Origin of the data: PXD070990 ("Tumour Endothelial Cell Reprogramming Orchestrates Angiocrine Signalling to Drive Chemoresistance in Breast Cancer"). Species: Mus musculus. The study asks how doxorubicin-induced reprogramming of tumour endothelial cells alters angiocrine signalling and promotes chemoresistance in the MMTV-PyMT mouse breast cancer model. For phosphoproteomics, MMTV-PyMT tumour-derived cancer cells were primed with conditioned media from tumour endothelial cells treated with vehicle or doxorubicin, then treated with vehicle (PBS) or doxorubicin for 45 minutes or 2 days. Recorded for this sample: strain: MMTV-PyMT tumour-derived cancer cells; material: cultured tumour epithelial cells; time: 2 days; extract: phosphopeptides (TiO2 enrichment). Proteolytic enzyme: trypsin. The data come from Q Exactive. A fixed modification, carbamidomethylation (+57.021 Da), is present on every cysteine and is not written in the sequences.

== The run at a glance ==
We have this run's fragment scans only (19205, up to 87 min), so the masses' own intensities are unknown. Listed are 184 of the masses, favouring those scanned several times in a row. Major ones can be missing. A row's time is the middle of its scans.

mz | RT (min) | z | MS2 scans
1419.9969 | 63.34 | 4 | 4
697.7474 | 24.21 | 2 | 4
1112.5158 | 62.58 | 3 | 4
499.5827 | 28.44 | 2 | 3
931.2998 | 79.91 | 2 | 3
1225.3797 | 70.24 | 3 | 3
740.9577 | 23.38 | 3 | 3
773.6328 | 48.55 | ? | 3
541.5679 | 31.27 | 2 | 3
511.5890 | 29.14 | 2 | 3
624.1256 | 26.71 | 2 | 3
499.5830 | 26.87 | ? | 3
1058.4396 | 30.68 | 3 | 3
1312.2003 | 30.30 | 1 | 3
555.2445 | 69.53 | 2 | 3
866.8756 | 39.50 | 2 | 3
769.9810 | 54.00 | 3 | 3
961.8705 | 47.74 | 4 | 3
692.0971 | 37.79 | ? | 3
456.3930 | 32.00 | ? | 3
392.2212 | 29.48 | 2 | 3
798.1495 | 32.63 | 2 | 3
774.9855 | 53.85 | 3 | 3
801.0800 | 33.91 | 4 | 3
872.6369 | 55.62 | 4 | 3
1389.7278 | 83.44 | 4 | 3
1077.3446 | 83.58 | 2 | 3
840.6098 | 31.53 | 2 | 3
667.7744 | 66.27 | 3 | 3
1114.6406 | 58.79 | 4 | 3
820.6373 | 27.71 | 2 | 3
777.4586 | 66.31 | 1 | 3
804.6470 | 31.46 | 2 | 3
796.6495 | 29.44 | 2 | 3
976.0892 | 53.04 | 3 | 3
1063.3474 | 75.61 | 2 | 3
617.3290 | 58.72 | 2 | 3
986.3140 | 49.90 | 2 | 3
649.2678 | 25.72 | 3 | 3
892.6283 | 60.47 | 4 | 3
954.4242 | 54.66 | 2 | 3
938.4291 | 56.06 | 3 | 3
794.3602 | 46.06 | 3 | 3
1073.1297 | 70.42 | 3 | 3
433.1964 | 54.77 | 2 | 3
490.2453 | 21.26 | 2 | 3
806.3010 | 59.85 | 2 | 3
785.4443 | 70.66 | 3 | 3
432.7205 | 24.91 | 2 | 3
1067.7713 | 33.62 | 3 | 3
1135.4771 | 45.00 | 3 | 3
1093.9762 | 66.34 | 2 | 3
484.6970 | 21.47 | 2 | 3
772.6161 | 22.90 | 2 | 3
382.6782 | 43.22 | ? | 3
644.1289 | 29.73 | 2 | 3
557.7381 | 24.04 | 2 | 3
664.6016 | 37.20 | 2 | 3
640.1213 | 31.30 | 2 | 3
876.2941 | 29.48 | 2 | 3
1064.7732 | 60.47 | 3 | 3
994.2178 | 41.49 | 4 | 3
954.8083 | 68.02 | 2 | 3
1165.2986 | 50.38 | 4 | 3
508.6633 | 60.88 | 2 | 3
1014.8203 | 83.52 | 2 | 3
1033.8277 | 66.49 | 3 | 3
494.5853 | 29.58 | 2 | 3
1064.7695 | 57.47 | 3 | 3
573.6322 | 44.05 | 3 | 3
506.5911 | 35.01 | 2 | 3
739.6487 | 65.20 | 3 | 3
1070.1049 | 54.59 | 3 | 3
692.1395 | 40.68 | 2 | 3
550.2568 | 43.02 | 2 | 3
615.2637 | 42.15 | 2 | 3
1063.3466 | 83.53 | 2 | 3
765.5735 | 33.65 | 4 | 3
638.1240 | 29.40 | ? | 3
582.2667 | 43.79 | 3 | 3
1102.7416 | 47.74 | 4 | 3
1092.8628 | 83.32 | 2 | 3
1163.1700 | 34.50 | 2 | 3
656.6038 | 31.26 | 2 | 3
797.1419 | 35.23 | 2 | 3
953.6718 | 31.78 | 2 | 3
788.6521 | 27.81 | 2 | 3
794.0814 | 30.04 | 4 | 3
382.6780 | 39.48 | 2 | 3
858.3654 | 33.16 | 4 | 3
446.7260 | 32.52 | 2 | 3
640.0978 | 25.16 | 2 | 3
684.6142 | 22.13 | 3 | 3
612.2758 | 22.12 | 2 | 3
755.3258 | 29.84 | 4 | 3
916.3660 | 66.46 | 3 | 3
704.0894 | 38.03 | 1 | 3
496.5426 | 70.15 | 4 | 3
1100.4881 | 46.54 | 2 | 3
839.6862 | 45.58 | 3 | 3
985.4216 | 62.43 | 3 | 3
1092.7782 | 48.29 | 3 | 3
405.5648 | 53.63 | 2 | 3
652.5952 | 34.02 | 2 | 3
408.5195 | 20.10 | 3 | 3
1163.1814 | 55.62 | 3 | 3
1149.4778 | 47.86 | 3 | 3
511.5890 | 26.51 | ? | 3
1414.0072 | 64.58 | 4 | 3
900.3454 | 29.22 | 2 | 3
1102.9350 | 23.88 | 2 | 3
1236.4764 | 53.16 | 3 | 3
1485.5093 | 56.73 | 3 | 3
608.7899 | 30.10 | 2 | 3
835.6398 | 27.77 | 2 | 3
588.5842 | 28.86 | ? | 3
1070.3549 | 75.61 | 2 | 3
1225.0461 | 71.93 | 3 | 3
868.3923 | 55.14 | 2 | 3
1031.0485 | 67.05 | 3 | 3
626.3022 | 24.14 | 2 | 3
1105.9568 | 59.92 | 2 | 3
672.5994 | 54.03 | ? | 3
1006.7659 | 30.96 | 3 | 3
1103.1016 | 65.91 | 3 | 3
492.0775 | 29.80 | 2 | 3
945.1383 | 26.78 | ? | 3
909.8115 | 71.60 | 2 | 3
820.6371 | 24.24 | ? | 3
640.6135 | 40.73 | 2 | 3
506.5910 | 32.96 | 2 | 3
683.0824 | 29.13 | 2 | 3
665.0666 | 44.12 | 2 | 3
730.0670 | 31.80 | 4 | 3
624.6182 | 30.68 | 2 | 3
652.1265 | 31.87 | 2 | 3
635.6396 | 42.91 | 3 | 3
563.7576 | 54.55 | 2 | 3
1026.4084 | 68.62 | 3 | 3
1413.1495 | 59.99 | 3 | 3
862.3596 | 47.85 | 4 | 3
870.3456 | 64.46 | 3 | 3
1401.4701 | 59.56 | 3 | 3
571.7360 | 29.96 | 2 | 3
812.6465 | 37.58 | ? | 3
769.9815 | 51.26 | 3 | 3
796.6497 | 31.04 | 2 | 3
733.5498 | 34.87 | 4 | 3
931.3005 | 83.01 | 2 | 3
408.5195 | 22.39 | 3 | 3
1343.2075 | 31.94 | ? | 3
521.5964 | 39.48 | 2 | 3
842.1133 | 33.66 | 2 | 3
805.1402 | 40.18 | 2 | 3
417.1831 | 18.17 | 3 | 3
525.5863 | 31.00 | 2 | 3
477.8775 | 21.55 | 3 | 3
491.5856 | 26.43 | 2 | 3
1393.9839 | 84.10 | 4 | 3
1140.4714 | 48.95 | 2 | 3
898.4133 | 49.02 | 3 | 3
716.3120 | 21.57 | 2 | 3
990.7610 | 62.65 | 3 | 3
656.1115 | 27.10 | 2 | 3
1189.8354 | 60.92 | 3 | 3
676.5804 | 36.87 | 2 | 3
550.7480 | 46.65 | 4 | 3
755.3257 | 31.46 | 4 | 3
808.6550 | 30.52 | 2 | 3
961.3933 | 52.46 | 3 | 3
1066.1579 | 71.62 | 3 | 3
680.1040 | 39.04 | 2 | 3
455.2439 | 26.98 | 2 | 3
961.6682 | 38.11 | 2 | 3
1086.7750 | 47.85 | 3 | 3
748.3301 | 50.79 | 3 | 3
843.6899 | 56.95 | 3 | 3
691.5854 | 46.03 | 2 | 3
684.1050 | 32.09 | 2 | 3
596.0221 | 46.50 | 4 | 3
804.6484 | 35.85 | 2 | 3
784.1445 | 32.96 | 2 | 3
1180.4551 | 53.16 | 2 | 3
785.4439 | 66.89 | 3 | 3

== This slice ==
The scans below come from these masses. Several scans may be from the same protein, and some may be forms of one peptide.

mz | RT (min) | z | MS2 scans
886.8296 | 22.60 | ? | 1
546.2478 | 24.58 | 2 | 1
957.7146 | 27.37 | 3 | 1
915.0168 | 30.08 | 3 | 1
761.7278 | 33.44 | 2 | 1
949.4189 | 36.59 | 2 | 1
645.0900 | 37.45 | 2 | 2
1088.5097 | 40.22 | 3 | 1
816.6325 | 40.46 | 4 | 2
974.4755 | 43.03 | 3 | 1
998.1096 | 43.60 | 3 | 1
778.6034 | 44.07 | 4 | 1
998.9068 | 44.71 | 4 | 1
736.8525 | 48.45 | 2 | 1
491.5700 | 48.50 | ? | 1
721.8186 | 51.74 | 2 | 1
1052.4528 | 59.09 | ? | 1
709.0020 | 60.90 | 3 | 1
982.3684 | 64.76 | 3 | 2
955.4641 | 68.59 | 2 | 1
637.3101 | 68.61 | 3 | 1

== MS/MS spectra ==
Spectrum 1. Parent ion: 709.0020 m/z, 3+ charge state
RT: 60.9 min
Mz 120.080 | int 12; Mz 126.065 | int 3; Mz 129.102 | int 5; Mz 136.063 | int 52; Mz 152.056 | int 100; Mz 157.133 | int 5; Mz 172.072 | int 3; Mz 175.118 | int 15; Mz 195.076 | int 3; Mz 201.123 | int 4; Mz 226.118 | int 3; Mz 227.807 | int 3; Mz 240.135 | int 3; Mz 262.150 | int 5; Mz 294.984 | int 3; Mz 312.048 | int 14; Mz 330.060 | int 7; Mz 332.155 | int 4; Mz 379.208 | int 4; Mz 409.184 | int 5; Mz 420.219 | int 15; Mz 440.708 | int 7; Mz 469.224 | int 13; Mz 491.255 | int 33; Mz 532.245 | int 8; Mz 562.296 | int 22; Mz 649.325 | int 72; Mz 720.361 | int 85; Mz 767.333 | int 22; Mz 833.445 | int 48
Ranking:
1. GS[Phospho]PQGSAAELGSGLLASAAASSR (75%)
2. GSPQGS[Phospho]AAELGSGLLASAAASSR (10%)
Protein: Forkhead box protein C1 (Foxc1, Q61572)
Assignments under the best match: y1 (175.118) | y2 (262.150) | y4 (420.219) | y5 (491.255) | y6 (562.296) | y7 (649.325) | y8 (720.361) | y9 (833.445) | y3-NH3 (332.155) | b5-H3PO4 (409.184) | b9-H3PO4 (767.333) | int(PQ) (226.118)

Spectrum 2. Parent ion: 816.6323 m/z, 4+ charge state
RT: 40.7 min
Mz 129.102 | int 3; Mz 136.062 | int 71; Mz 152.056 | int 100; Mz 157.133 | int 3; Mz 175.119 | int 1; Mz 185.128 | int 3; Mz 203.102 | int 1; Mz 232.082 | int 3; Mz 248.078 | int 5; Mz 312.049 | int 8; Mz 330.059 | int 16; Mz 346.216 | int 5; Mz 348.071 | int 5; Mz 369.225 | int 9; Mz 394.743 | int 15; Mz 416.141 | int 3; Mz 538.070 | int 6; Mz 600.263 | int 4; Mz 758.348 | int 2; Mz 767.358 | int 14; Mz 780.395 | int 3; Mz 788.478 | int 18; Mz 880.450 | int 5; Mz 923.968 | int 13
Ranking:
1. IADGNEITTGTM[Oxidation]VSSIDSEKQDS[Phospho]PPPKPPR (60%)
2. IADGNEITTGTM[Oxidation]VSSIDS[Phospho]EKQDSPPPKPPR (25%)
Protein: Tyrosine-protein phosphatase non-receptor type 12 (Ptpn12, P35831)
Assignments under the best match: y1 (175.119) | y3 (369.225) | y6²⁺ (346.216) | y7 (788.478) | y7²⁺ (394.743) | b2 (185.128) | b6 (600.263) | y14-H3PO4²⁺ (780.395) | y16-H3PO4²⁺ (880.450) | y17-H3PO4²⁺ (923.968) | a2 (157.133) | int(DGNE) (416.141)

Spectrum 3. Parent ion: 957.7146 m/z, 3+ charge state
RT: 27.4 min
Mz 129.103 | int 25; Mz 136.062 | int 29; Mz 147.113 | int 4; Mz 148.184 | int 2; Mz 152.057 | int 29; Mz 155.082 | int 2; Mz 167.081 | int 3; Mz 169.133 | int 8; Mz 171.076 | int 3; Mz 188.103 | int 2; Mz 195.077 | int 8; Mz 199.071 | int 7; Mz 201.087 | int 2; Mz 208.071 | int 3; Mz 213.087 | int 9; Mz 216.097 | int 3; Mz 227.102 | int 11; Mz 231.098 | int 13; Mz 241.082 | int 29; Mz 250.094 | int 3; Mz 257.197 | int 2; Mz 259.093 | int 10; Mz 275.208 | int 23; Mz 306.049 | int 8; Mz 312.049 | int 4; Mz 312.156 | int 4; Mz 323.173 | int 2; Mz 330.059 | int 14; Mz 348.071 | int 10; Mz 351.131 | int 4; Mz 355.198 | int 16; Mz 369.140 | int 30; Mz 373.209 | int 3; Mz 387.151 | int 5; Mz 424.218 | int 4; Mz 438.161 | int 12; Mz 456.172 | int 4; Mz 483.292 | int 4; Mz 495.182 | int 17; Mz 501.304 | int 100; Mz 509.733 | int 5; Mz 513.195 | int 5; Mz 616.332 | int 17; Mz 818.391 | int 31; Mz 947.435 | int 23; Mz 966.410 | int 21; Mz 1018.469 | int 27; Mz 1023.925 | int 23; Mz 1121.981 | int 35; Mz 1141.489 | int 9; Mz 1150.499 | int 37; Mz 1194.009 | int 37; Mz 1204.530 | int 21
Ranking:
1. EEQSGPVDEKGNDS[Phospho]DGEAESDDPEKK (99%)
Protein: Vacuolar protein sorting-associated protein 4B (Vps4b, P46467)
Assignments: y1 (147.113) | y2 (275.208) | y4 (501.304) | y5 (616.332) | y7 (818.391) | y8 (947.435) | y9 (1018.469) | y9²⁺ (509.733) | y11 (1204.530) | b2 (259.093) | b3 (387.151) | y1-H2O (129.103) | y2-H2O (257.197) | y4-H2O (483.292) | y18-H3PO4²⁺ (966.410) | y19-H3PO4²⁺ (1023.925) | y21-H3PO4²⁺ (1121.981) | y22-H3PO4²⁺ (1150.499) | y23-H3PO4²⁺ (1194.009) | b2-H2O (241.082) | b3-H2O (369.140) | b4-H2O (456.172) | b5-H2O (513.195) | a2 (231.098) | int(GP) (155.082) | int(QS-CO) (188.103) | int(EA) (201.087) | int(DP) (213.087) | int(QS) (216.097) | int(PE) (227.102) | int(PVD) (312.156) | int(PEK) (355.198)

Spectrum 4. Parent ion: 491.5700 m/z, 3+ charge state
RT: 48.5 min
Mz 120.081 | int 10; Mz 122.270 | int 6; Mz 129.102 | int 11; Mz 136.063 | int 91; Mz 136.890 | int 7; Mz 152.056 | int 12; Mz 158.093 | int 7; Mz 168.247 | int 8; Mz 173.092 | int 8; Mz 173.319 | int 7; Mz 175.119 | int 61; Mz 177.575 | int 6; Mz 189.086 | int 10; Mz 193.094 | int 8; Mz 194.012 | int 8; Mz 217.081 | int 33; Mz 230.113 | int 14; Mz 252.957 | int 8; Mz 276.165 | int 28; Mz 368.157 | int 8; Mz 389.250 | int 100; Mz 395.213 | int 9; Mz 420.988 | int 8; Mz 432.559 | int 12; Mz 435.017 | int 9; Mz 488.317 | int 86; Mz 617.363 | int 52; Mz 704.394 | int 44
Ranking:
1. TQS[Phospho]SLTASEVLTR (45%)
2. TQSS[Phospho]LTASEVLTR (35%)
3. TQSSLT[Phospho]ASEVLTR (15%)
Protein: Leucine zipper protein 1 (Luzp1, Q8R4U7)
Assignments under the best match: y1 (175.119) | y2 (276.165) | y3 (389.250) | y4 (488.317) | y5 (617.363) | y6 (704.394) | b2 (230.113) | y1-NH3 (158.093) | int(TA) (173.092) | int(SE-CO) (189.086) | int(SE) (217.081)

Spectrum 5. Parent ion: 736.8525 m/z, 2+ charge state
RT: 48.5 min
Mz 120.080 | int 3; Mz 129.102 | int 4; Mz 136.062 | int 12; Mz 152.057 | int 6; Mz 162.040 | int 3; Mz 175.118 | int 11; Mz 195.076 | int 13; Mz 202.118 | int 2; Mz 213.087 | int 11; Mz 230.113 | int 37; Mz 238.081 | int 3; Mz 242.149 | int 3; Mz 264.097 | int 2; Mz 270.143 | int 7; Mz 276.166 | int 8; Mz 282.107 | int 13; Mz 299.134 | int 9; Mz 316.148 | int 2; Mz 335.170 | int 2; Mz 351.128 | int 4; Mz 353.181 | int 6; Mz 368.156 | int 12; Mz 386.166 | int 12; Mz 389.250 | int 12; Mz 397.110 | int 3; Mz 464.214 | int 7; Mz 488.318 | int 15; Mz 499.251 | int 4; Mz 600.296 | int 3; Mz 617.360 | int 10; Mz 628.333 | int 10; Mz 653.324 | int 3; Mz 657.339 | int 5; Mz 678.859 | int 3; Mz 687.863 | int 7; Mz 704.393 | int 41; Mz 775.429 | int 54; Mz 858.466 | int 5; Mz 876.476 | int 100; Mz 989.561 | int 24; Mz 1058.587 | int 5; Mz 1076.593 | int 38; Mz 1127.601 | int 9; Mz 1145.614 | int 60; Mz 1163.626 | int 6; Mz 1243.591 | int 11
Ranking:
1. TQS[Phospho]SLTASEVLTR (98%)
Protein: Leucine zipper protein 1 (Luzp1, Q8R4U7)
Assignments: y1 (175.118) | y2 (276.166) | y3 (389.250) | y4 (488.318) | y5 (617.360) | y6 (704.393) | y7 (775.429) | y8 (876.476) | y9 (989.561) | y10 (1076.593) | y11 (1243.591) | b2 (230.113) | b3 (397.110) | y8-H2O (858.466) | y10-H2O (1058.587) | y11-H3PO4 (1145.614) | b2-NH3 (213.087) | b3-H3PO4 (299.134) | b4-H3PO4 (386.166) | b5-H3PO4 (499.251) | b6-H3PO4 (600.296) | a2 (202.118) | precursor-H3PO4²⁺ (687.863) | int(SEV) (316.148)

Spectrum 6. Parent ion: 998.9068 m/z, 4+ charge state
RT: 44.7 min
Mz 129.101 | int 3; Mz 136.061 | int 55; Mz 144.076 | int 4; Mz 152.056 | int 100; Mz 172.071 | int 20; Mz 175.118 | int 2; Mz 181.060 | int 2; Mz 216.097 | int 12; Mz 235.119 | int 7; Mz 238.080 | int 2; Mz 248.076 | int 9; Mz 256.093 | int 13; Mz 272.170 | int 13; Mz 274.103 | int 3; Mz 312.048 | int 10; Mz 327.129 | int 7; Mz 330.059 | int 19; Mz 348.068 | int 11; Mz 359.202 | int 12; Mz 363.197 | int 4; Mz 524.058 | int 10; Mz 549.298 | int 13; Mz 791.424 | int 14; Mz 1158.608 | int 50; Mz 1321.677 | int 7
Ranking:
1. SQPHSS[Phospho]TSNQETSDSEM[Oxidation]EM[Oxidation]EAEHYPNGVLESVSTR (10%)
2. SQPHS[Phospho]STSNQETSDSEM[Oxidation]EM[Oxidation]EAEHYPNGVLESVSTR (10%)
3. SQPHSSTSNQETS[Phospho]DSEM[Oxidation]EM[Oxidation]EAEHYPNGVLESVSTR (10%)
4. SQPHSSTS[Phospho]NQETSDSEM[Oxidation]EM[Oxidation]EAEHYPNGVLESVSTR (10%)
Protein: Ran-binding protein 10 (Ranbp10, Q6VN19), if the peptide is right
Assignments under the best match: y1 (175.118) | y3 (363.197) | y5 (549.298) | y7 (791.424) | y11 (1158.608) | y12 (1321.677) | b2 (216.097)

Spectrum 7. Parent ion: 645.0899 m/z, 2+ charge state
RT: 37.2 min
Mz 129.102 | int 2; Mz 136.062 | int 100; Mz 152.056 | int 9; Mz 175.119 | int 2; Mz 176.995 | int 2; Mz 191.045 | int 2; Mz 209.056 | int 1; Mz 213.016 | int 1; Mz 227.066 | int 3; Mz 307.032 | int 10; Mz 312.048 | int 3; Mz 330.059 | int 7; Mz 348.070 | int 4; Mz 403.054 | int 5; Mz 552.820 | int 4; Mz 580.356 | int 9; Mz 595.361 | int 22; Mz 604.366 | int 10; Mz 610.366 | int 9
Ranking: no peptide assigned

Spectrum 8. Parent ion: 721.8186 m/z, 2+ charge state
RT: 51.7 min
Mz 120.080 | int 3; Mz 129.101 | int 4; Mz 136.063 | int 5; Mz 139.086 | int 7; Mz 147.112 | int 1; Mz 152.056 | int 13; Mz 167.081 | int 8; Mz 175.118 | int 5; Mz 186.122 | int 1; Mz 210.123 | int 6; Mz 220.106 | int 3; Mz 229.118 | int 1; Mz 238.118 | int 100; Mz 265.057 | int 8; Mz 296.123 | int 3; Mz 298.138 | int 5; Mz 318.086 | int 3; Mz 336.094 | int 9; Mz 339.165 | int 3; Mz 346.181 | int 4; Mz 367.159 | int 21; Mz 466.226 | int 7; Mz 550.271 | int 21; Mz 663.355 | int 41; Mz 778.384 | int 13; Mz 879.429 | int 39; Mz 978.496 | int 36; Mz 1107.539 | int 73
Ranking:
1. S[Phospho]PAEVTDIGFGNR (99%)
Protein: Tyrosine-protein phosphatase non-receptor type 12 (Ptpn12, P35831)
Assignments: y1 (175.118) | y3 (346.181) | y5 (550.271) | y6 (663.355) | y7 (778.384) | y8 (879.429) | y9 (978.496) | y10 (1107.539) | b2 (265.057) | b3 (336.094) | b2-H3PO4 (167.081) | b3-H3PO4 (238.118) | b3-H2O (318.086) | b4-H3PO4 (367.159) | b5-H3PO4 (466.226) | int(EV) (229.118) | int(PAE) (298.138) | Imm-F (120.080)

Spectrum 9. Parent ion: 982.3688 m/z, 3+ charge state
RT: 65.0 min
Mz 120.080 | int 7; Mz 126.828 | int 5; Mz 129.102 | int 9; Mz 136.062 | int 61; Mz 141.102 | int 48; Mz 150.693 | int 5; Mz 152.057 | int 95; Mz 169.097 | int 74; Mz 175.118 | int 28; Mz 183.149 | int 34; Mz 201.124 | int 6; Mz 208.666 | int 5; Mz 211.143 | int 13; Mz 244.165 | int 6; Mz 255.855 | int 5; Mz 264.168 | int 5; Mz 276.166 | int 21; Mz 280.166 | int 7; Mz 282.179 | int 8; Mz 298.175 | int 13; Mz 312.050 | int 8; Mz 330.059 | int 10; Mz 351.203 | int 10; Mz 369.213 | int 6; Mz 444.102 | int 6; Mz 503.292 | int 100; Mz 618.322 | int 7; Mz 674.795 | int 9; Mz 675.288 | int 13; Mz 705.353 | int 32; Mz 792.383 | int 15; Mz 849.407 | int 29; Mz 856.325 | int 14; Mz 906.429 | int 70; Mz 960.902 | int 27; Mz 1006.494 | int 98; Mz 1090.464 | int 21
Ranking:
1. APLSFTNPLHS[Phospho]DDS[Phospho]DS[Phospho]DGGSSDGAVTR (30%)
2. APLSFT[Phospho]NPLHS[Phospho]DDSDS[Phospho]DGGSSDGAVTR (25%)
3. APLSFT[Phospho]NPLHSDDS[Phospho]DS[Phospho]DGGSSDGAVTR (20%)
Protein: Tyrosine-protein phosphatase non-receptor type 12 (Ptpn12, P35831), if the peptide is right
Assignments under the best match: y1 (175.118) | y2 (276.166) | y5 (503.292) | y6 (618.322) | y7 (705.353) | y8 (792.383) | y9 (849.407) | y10 (906.429) | b2 (169.097) | b3 (282.179) | b4 (369.213) | y12-H3PO4 (1090.464) | b3-H2O (264.168) | b4-H2O (351.203) | a2 (141.102) | int(PL-CO) (183.149) | int(LS) (201.124) | int(PL) (211.143) | int(PLS-H2O) (280.166) | int(PLS) (298.175) | Imm-F (120.080)

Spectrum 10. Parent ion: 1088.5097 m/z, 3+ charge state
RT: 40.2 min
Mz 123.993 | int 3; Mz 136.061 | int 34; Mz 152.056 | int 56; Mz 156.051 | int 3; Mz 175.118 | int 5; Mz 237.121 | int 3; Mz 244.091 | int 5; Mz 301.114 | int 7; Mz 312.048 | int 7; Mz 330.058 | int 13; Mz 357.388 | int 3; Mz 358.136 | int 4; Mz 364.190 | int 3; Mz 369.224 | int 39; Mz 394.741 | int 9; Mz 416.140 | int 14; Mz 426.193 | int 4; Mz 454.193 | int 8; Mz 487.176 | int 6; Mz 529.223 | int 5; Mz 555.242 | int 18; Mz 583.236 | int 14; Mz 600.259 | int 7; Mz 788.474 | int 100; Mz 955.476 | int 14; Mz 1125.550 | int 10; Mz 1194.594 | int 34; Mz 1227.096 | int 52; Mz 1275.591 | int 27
Ranking:
1. IADGNEITTGTM[Oxidation]VSSIDSEKQDS[Phospho]PPPKPPR (55%)
Protein: Tyrosine-protein phosphatase non-receptor type 12 (Ptpn12, P35831), if the peptide is right
Assignments: y1 (175.118) | y3 (369.224) | y7 (788.474) | y7²⁺ (394.741) | y8 (955.476) | b6 (600.259) | y23-H3PO4²⁺ (1227.096) | b5-NH3 (454.193) | b6-NH3 (583.236) | int(NE) (244.091) | int(GNE) (301.114) | int(ADGN) (358.136) | int(DGNE) (416.140)

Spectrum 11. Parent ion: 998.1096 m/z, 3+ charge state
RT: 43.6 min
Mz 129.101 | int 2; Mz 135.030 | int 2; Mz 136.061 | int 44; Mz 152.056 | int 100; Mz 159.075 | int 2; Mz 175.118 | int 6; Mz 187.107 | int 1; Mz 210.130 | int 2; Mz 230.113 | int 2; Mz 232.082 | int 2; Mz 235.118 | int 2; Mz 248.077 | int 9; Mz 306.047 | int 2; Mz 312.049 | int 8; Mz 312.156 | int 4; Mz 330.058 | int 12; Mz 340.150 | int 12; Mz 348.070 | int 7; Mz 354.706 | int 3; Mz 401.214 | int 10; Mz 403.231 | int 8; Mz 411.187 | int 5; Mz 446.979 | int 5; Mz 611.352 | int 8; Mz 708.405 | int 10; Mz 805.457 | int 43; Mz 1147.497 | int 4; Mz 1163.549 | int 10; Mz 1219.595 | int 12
Ranking:
1. [Gln->pyro-Glu]-QEVAGTPHSGAEKDADVSEES[Phospho]PPPLPER (80%)
2. [Gln->pyro-Glu]-QEVAGTPHSGAEKDADVS[Phospho]EESPPPLPER (5%)
Protein: Tyrosine-protein phosphatase non-receptor type 12 (Ptpn12, P35831)
Assignments under the best match: y1 (175.118) | y3 (401.214) | y5 (611.352) | y6 (708.405) | y6²⁺ (354.706) | y7 (805.457) | y7²⁺ (403.231) | b3 (340.150) | b4 (411.187) | b12 (1147.497) | y11-H3PO4 (1219.595) | y22-H3PO4²⁺ (1163.549) | a3 (312.156) | int(AGT) (230.113)

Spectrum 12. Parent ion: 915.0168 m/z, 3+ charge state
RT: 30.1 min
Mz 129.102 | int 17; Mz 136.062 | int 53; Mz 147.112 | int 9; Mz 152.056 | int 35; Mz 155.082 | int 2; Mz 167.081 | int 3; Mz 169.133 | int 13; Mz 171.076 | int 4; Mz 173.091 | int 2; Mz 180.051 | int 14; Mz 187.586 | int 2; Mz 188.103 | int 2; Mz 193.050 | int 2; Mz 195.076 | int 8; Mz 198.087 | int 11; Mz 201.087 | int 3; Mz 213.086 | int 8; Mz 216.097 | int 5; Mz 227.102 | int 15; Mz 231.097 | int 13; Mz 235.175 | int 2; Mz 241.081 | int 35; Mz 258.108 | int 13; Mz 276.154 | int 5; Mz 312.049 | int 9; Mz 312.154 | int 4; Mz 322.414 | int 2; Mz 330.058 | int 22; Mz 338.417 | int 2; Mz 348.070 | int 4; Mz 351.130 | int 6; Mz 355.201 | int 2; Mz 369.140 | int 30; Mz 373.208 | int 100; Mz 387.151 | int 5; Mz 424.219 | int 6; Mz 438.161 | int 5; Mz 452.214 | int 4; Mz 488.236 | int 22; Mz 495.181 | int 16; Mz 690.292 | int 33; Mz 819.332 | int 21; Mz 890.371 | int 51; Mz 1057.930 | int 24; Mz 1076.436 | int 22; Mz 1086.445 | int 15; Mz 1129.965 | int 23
Relative to scan 3, this peptide measures about 128.09 Da lighter. Shared peaks include scan 3's b3 and y1. Moved by the same mass: scan 3's y4 to 373.208 (y3 here), y5 to 488.236 (y4 here), y7 to 690.292 (y6 here), y8 to 819.332 (y7 here), y9 to 890.371 (y8 here).
Ranking:
1. EEQSGPVDEKGNDS[Phospho]DGEAESDDPEK (90%)
Protein: Vacuolar protein sorting-associated protein 4B (Vps4b, P46467)
Assignments: y1 (147.112) | y2 (276.154) | y3 (373.208) | y4 (488.236) | y6 (690.292) | y7 (819.332) | y8 (890.371) | y10 (1076.436) | b3 (387.151) | y1-H2O (129.102) | y3-H2O (355.201) | y20-H3PO4²⁺ (1057.930) | y21-H3PO4²⁺ (1086.445) | y22-H3PO4²⁺ (1129.965) | b2-H2O (241.081) | b3-H2O (369.140) | a2 (231.097) | int(GP) (155.082) | int(EA-CO) (173.091) | int(QS-CO) (188.103) | int(QS-H2O) (198.087) | int(EA) (201.087) | int(DP) (213.086) | int(QS) (216.097) | int(PE) (227.102) | int(EQ) (258.108) | int(PVD) (312.154)

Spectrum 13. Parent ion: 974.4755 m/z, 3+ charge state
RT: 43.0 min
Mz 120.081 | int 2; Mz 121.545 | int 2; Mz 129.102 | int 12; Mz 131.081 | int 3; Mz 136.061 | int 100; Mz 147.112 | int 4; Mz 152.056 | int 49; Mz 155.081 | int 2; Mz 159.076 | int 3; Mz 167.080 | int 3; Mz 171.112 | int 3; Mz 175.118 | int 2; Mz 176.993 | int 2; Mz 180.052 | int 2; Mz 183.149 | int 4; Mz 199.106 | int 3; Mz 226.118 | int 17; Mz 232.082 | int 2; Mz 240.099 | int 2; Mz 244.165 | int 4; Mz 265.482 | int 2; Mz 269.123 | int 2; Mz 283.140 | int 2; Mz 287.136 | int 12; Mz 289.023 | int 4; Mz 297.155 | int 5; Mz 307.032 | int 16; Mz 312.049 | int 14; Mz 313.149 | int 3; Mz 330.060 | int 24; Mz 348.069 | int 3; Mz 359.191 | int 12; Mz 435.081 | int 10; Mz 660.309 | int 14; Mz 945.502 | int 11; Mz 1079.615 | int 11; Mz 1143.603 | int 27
Ranking:
1. TGQAGSLSGSPKPFS[Phospho]PQAPTPIM[Oxidation]TKPDK (30%)
2. TGQAGSLSGS[Phospho]PKPFSPQAPTPIM[Oxidation]TKPDK (15%)
3. TGQAGS[Phospho]LSGSPKPFSPQAPTPIM[Oxidation]TKPDK (5%)
Protein: Protein kinase C binding protein 1 (Zmynd8, Q80Y82), if the peptide is right
Assignments under the best match: y1 (147.112) | y3 (359.191) | y8 (945.502) | y10 (1143.603) | b2 (159.076) | b3 (287.136) | y1-H2O (129.102) | b3-H2O (269.123) | a2 (131.081) | Imm-F (120.081)

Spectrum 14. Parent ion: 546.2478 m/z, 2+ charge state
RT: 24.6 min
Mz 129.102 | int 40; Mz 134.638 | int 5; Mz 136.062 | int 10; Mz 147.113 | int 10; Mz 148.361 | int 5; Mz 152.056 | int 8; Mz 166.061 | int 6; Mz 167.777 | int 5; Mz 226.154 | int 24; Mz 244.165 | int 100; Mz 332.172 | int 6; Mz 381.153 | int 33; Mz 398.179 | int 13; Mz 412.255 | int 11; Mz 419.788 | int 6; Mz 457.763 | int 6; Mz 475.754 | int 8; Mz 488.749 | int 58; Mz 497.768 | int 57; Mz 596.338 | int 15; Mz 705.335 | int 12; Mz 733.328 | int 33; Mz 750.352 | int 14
Ranking: unknown

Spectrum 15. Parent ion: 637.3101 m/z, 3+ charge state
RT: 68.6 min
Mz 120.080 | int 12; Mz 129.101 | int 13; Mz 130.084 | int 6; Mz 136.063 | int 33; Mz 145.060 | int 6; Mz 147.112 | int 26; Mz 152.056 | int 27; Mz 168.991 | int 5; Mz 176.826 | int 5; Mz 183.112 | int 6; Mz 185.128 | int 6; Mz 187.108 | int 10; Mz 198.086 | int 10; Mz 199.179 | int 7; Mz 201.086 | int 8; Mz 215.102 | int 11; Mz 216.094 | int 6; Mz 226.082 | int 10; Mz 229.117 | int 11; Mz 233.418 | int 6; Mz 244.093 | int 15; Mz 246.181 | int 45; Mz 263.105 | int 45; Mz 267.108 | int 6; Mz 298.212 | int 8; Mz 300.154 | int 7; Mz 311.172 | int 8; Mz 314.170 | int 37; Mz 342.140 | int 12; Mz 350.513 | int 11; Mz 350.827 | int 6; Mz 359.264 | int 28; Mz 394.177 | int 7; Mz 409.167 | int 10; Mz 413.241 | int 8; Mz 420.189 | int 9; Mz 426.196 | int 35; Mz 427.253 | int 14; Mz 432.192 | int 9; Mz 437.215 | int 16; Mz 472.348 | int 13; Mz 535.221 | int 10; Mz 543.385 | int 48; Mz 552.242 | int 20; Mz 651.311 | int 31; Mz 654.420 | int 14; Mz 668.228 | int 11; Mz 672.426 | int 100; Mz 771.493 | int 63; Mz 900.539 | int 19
Ranking:
1. GSS[Phospho]QLDVNEEVEALIVK (85%)
2. GS[Phospho]SQLDVNEEVEALIVK (15%)
Protein: Multidrug resistance-associated protein 1 (Abcc1, O35379)
Assignments under the best match: y1 (147.112) | y2 (246.181) | y3 (359.264) | y4 (472.348) | y5 (543.385) | y6 (672.426) | y7 (771.493) | y8 (900.539) | b2 (145.060) | b6 (668.228) | y1-H2O (129.101) | y1-NH3 (130.084) | y6-H2O (654.420) | b4-H3PO4 (342.140) | int(AL) (185.128) | int(DV-CO) (187.108) | int(EA) (201.086) | int(DV) (215.102) | int(NE-H2O) (226.082) | int(LD) (229.117) | int(NE) (244.093) | int(ALI) (298.212) | int(VEA) (300.154) | int(EAL) (314.170) | int(VEAL) (413.241) | int(EALI) (427.253)

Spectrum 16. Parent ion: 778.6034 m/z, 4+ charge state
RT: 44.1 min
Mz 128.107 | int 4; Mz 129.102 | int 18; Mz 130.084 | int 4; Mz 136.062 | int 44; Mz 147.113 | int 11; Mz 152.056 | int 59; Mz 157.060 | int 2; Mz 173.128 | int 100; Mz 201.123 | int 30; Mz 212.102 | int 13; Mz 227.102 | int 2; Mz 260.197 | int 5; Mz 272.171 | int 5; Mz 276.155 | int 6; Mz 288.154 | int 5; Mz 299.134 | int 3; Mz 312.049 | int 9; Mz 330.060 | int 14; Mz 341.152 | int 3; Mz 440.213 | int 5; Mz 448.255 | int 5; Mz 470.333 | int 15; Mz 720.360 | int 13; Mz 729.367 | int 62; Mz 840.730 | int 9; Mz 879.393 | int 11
Ranking:
1. TVSSTPNSTAEEEAHDLTEHHNSS[Phospho]PLLK (20%)
2. TVSST[Phospho]PNSTAEEEAHDLTEHHNSSPLLK (10%)
3. TVSS[Phospho]TPNSTAEEEAHDLTEHHNSSPLLK (5%)
4. TVSSTPNS[Phospho]TAEEEAHDLTEHHNSSPLLK (5%)
Protein: Tyrosine-protein phosphatase non-receptor type 12 (Ptpn12, P35831), if the peptide is right
Assignments under the best match: y1 (147.113) | y2 (260.197) | y4 (470.333) | y23³⁺ (879.393) | b2 (201.123) | b3 (288.154) | y1-H2O (129.102) | a2 (173.128) | int(PNS) (299.134)

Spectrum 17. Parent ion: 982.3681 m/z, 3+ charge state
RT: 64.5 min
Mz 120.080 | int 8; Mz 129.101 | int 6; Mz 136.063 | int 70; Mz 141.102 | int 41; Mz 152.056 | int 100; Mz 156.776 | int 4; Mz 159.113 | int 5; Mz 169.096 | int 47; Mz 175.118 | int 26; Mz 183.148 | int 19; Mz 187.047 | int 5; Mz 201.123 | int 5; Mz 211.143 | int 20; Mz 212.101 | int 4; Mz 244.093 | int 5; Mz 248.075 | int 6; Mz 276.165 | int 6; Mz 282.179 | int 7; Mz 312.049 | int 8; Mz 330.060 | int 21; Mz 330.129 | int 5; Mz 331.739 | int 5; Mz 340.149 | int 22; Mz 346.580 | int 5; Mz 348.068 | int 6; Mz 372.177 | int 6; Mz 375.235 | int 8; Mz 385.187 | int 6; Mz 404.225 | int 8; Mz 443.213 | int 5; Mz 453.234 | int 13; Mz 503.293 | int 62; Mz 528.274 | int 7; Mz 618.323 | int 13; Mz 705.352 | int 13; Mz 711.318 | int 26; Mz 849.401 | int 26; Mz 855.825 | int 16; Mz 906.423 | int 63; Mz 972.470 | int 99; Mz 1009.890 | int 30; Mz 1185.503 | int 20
Ranking:
1. APLS[Phospho]FTNPLHSDDS[Phospho]DS[Phospho]DGGSSDGAVTR (10%)
2. APLS[Phospho]FTNPLHS[Phospho]DDS[Phospho]DSDGGSSDGAVTR (10%)
3. APLS[Phospho]FTNPLHS[Phospho]DDSDS[Phospho]DGGSSDGAVTR (10%)
4. APLSFT[Phospho]NPLHSDDS[Phospho]DS[Phospho]DGGSSDGAVTR (10%)
Protein: Tyrosine-protein phosphatase non-receptor type 12 (Ptpn12, P35831), if the peptide is right
Assignments under the best match: y1 (175.118) | y2 (276.165) | y3 (375.235) | y5 (503.293) | y6 (618.323) | y7 (705.352) | y9 (849.401) | y10 (906.423) | b2 (169.096) | b3 (282.179) | a2 (141.102) | int(DGA) (244.093) | Imm-F (120.080)

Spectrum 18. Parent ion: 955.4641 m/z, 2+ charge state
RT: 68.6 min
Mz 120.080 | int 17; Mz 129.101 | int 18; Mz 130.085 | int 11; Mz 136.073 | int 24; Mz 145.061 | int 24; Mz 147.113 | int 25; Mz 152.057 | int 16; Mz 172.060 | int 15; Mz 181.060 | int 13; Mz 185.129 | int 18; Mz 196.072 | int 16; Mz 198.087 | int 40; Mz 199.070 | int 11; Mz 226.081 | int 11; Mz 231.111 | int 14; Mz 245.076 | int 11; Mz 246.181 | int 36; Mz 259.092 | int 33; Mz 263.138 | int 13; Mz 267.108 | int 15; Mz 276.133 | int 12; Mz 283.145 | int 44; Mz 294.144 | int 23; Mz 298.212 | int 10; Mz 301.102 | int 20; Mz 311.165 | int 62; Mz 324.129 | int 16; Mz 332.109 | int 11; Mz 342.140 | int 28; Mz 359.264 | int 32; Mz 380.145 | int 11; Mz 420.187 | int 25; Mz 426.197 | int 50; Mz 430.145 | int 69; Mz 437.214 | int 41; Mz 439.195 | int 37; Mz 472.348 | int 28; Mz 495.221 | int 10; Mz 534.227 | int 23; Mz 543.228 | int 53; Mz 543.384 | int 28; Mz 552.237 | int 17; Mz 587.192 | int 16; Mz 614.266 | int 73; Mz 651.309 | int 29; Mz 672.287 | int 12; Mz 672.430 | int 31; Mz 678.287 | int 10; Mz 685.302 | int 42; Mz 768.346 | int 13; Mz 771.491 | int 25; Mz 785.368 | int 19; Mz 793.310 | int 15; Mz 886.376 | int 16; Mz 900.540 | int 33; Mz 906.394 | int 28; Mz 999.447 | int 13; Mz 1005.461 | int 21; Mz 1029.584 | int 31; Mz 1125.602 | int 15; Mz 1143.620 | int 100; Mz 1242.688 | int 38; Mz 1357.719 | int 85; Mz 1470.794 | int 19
The same neutral mass as scan 15, in a different charge state and at about the same time. Recurring here: that scan's y1, y2, y3, y4, y5, y6, y7 and y8.
Ranking:
1. GSS[Phospho]QLDVNEEVEALIVK (90%)
2. GS[Phospho]SQLDVNEEVEALIVK (5%)
Protein: Multidrug resistance-associated protein 1 (Abcc1, O35379)
Assignments under the best match: y1 (147.113) | y2 (246.181) | y3 (359.264) | y4 (472.348) | y5 (543.384) | y6 (672.430) | y7 (771.491) | y8 (900.540) | y9 (1029.584) | y10 (1143.620) | y11 (1242.688) | y12 (1357.719) | y13 (1470.794) | b2 (145.061) | y1-H2O (129.101) | y1-NH3 (130.085) | y10-H2O (1125.602) | b4-H3PO4 (342.140) | int(ALI) (298.212)

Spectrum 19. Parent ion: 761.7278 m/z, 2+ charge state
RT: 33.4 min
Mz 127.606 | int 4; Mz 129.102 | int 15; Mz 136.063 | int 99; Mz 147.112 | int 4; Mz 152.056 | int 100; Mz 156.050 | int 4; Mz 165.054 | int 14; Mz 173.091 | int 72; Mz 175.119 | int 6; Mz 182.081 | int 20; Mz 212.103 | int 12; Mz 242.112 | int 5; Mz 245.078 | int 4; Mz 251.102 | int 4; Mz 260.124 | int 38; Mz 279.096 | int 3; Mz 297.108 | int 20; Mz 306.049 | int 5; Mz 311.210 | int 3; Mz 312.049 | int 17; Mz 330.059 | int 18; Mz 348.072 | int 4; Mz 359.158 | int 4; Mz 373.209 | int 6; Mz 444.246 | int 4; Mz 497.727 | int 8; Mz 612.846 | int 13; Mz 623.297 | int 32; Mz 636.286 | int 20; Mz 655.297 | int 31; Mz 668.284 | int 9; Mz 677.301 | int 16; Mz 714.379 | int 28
Ranking: unidentified

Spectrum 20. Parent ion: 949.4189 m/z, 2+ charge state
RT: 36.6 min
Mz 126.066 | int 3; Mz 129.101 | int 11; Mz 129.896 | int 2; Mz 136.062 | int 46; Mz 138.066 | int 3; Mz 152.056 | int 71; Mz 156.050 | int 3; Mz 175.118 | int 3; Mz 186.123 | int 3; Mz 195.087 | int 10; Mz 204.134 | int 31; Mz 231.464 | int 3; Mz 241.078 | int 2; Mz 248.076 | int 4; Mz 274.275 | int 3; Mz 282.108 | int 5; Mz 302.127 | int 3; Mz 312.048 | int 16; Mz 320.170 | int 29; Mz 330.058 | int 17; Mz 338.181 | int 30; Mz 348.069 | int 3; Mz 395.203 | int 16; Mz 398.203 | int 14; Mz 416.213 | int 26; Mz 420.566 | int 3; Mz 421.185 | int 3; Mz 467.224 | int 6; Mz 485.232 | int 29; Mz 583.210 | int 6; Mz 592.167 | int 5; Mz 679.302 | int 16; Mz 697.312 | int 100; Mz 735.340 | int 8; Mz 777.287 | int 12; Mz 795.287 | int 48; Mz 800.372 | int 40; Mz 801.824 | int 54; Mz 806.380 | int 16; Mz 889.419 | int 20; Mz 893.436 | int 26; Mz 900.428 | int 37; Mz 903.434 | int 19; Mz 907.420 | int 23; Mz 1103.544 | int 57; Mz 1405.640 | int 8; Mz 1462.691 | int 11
Ranking:
1. SLHGPENATPVPDS[Phospho]PDGK (99%)
Protein: Tyrosine-protein phosphatase non-receptor type 12 (Ptpn12, P35831)
Assignments: y2 (204.134) | y4 (416.213) | y5 (583.210) | y7 (795.287) | b3 (338.181) | b4 (395.203) | b7 (735.340) | b8 (806.380) | b9 (907.420) | b11 (1103.544) | y1-H2O (129.101) | y2-H2O (186.123) | y4-H2O (398.203) | y5-H3PO4 (485.232) | y7-H3PO4 (697.312) | y9-H3PO4 (893.436) | y16-H3PO4²⁺ (800.372) | b3-H2O (320.170) | b9-H2O (889.419) | precursor-H3PO4²⁺ (900.428) | int(HG) (195.087) | int(HGPE) (421.185) | int(PDS[Phospho]PD) (592.167)

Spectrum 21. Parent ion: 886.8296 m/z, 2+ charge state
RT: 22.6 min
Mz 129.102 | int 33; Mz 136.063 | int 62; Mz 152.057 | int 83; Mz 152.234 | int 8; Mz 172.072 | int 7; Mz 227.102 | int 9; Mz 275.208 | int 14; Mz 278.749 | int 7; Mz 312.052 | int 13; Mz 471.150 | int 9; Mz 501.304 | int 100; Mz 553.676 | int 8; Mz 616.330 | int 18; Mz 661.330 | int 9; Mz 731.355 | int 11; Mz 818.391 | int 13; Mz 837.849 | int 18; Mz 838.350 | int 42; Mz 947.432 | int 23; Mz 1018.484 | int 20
Against scan 3, this peptide measures about 1098.48 Da lighter. The peaks in common include scan 3's y2, y4, y5, y7 and y8.
Ranking:
1. GNDS[Phospho]DGEAESDDPEKK (99%)
Protein: Vacuolar protein sorting-associated protein 4B (Vps4b, P46467)
Assignments: y2 (275.208) | y4 (501.304) | y5 (616.330) | y6 (731.355) | y7 (818.391) | y8 (947.432) | b2 (172.072) | y1-H2O (129.102) | b5-H3PO4 (471.150) | precursor-H3PO4²⁺ (837.849) | int(PE) (227.102)

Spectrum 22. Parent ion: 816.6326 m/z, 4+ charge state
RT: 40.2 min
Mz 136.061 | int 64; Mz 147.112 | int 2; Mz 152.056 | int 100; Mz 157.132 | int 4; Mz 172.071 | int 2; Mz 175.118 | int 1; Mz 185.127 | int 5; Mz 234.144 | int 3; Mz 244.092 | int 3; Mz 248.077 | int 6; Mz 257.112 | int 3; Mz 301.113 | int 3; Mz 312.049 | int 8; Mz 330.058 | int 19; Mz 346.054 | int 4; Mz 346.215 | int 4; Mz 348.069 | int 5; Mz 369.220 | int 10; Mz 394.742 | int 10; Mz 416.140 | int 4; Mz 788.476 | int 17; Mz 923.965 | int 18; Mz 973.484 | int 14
Ranking:
1. IADGNEITTGTM[Oxidation]VSSIDSEKQDS[Phospho]PPPKPPR (30%)
2. IADGNEITTGTM[Oxidation]VSS[Phospho]IDSEKQDSPPPKPPR (10%)
3. IADGNEITTGTM[Oxidation]VSSIDS[Phospho]EKQDSPPPKPPR (10%)
4. IADGNEITTGTM[Oxidation]VS[Phospho]SIDSEKQDSPPPKPPR (10%)
Protein: Tyrosine-protein phosphatase non-receptor type 12 (Ptpn12, P35831), if the peptide is right
Assignments under the best match: y1 (175.118) | y3 (369.220) | y6²⁺ (346.215) | y7 (788.476) | y7²⁺ (394.742) | b2 (185.127) | y17-H3PO4²⁺ (923.965) | a2 (157.132) | int(ADG) (244.092) | int(GNE) (301.113) | int(DGNE) (416.140)

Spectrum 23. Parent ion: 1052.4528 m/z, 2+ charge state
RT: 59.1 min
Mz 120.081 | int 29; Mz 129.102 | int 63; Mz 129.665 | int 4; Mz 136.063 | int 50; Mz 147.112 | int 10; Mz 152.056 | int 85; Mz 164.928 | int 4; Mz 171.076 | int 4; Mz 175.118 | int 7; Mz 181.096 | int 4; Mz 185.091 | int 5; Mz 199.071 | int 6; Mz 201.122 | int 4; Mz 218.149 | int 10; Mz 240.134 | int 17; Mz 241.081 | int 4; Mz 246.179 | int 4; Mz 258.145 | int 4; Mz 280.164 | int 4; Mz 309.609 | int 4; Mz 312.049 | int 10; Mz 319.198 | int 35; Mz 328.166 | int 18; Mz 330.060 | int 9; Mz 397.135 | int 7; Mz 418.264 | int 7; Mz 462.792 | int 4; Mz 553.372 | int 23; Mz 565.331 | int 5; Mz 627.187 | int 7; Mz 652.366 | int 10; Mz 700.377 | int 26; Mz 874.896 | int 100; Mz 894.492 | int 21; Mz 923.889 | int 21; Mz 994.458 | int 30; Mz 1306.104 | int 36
Ranking:
1. EKPDS[Phospho]DDDLDIESFVTAK (90%)
Protein: Leucine zipper protein 1 (Luzp1, Q8R4U7)
Assignments: y1 (147.112) | y2 (218.149) | y3 (319.198) | y4 (418.264) | y5 (565.331) | y6 (652.366) | y8 (894.492) | y16²⁺ (923.889) | b2 (258.145) | y1-H2O (129.102) | y2-NH3 (201.122) | y16-H3PO4²⁺ (874.896) | b2-H2O (240.134) | Imm-F (120.081)

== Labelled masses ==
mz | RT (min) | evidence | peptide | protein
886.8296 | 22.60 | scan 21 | GNDS[Phospho]DGEAESDDPEKK | Vps4b
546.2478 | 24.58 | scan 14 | no label | -
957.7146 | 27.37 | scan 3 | EEQSGPVDEKGNDS[Phospho]DGEAESDDPEKK | Vps4b
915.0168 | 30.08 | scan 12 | EEQSGPVDEKGNDS[Phospho]DGEAESDDPEK | Vps4b
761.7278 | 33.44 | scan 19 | no label | -
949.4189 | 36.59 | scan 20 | SLHGPENATPVPDS[Phospho]PDGK | Ptpn12
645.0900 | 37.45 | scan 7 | no label | -
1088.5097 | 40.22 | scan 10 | IADGNEITTGTM[Oxidation]VSSIDSEKQDS[Phospho]PPPKPPR (uncertain) | Ptpn12, if the peptide is right
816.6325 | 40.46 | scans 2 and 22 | IADGNEITTGTM[Oxidation]VSSIDSEKQDS[Phospho]PPPKPPR (site uncertain) | Ptpn12
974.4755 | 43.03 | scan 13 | TGQAGSLSGSPKPFS[Phospho]PQAPTPIM[Oxidation]TKPDK (only a guess) | Zmynd8, if the peptide is right
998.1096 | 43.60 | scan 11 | [Gln->pyro-Glu]-QEVAGTPHSGAEKDADVSEES[Phospho]PPPLPER (site uncertain) | Ptpn12
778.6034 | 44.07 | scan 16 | TVSSTPNSTAEEEAHDLTEHHNSS[Phospho]PLLK (only a guess) | Ptpn12, if the peptide is right
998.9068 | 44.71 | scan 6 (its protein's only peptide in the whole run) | SQPHSS[Phospho]TSNQETSDSEM[Oxidation]EM[Oxidation]EAEHYPNGVLESVSTR (only a guess) | Ranbp10, if the peptide is right (rests on one peptide)
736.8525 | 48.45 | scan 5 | TQS[Phospho]SLTASEVLTR | Luzp1
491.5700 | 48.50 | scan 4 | TQS[Phospho]SLTASEVLTR (site uncertain) | Luzp1
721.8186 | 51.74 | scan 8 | S[Phospho]PAEVTDIGFGNR | Ptpn12
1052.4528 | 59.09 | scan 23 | EKPDS[Phospho]DDDLDIESFVTAK | Luzp1
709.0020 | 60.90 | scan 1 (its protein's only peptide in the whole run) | GS[Phospho]PQGSAAELGSGLLASAAASSR (site uncertain) | Foxc1 (rests on one peptide)
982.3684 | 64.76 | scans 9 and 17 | APLSFTNPLHS[Phospho]DDS[Phospho]DS[Phospho]DGGSSDGAVTR (only a guess) | Ptpn12, if the peptide is right
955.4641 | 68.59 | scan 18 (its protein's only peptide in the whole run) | GSS[Phospho]QLDVNEEVEALIVK (site uncertain) | Abcc1 (rests on one peptide)
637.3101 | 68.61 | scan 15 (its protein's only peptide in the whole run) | GSS[Phospho]QLDVNEEVEALIVK (site uncertain) | Abcc1 (rests on one peptide)

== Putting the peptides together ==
- Scans 2, 8, 11 and 20: 4 peptides of Tyrosine-protein phosphatase non-receptor type 12 (Ptpn12, P35831). These scans cover residues 309-338, 537-554, 653-680 and 748-760 of its 775 residues. Scans 9, 10, 16, 17 and 22 may belong here too.
- Scans 3, 12 and 21: 3 peptides of Vacuolar protein sorting-associated protein 4B (Vps4b, P46467). These scans cover residues 89-114 of its 444 residues.
- Scans 4, 5 and 23: 2 peptides of Leucine zipper protein 1 (Luzp1, Q8R4U7). These scans cover residues 656-673 and 986-998 of its 1068 residues.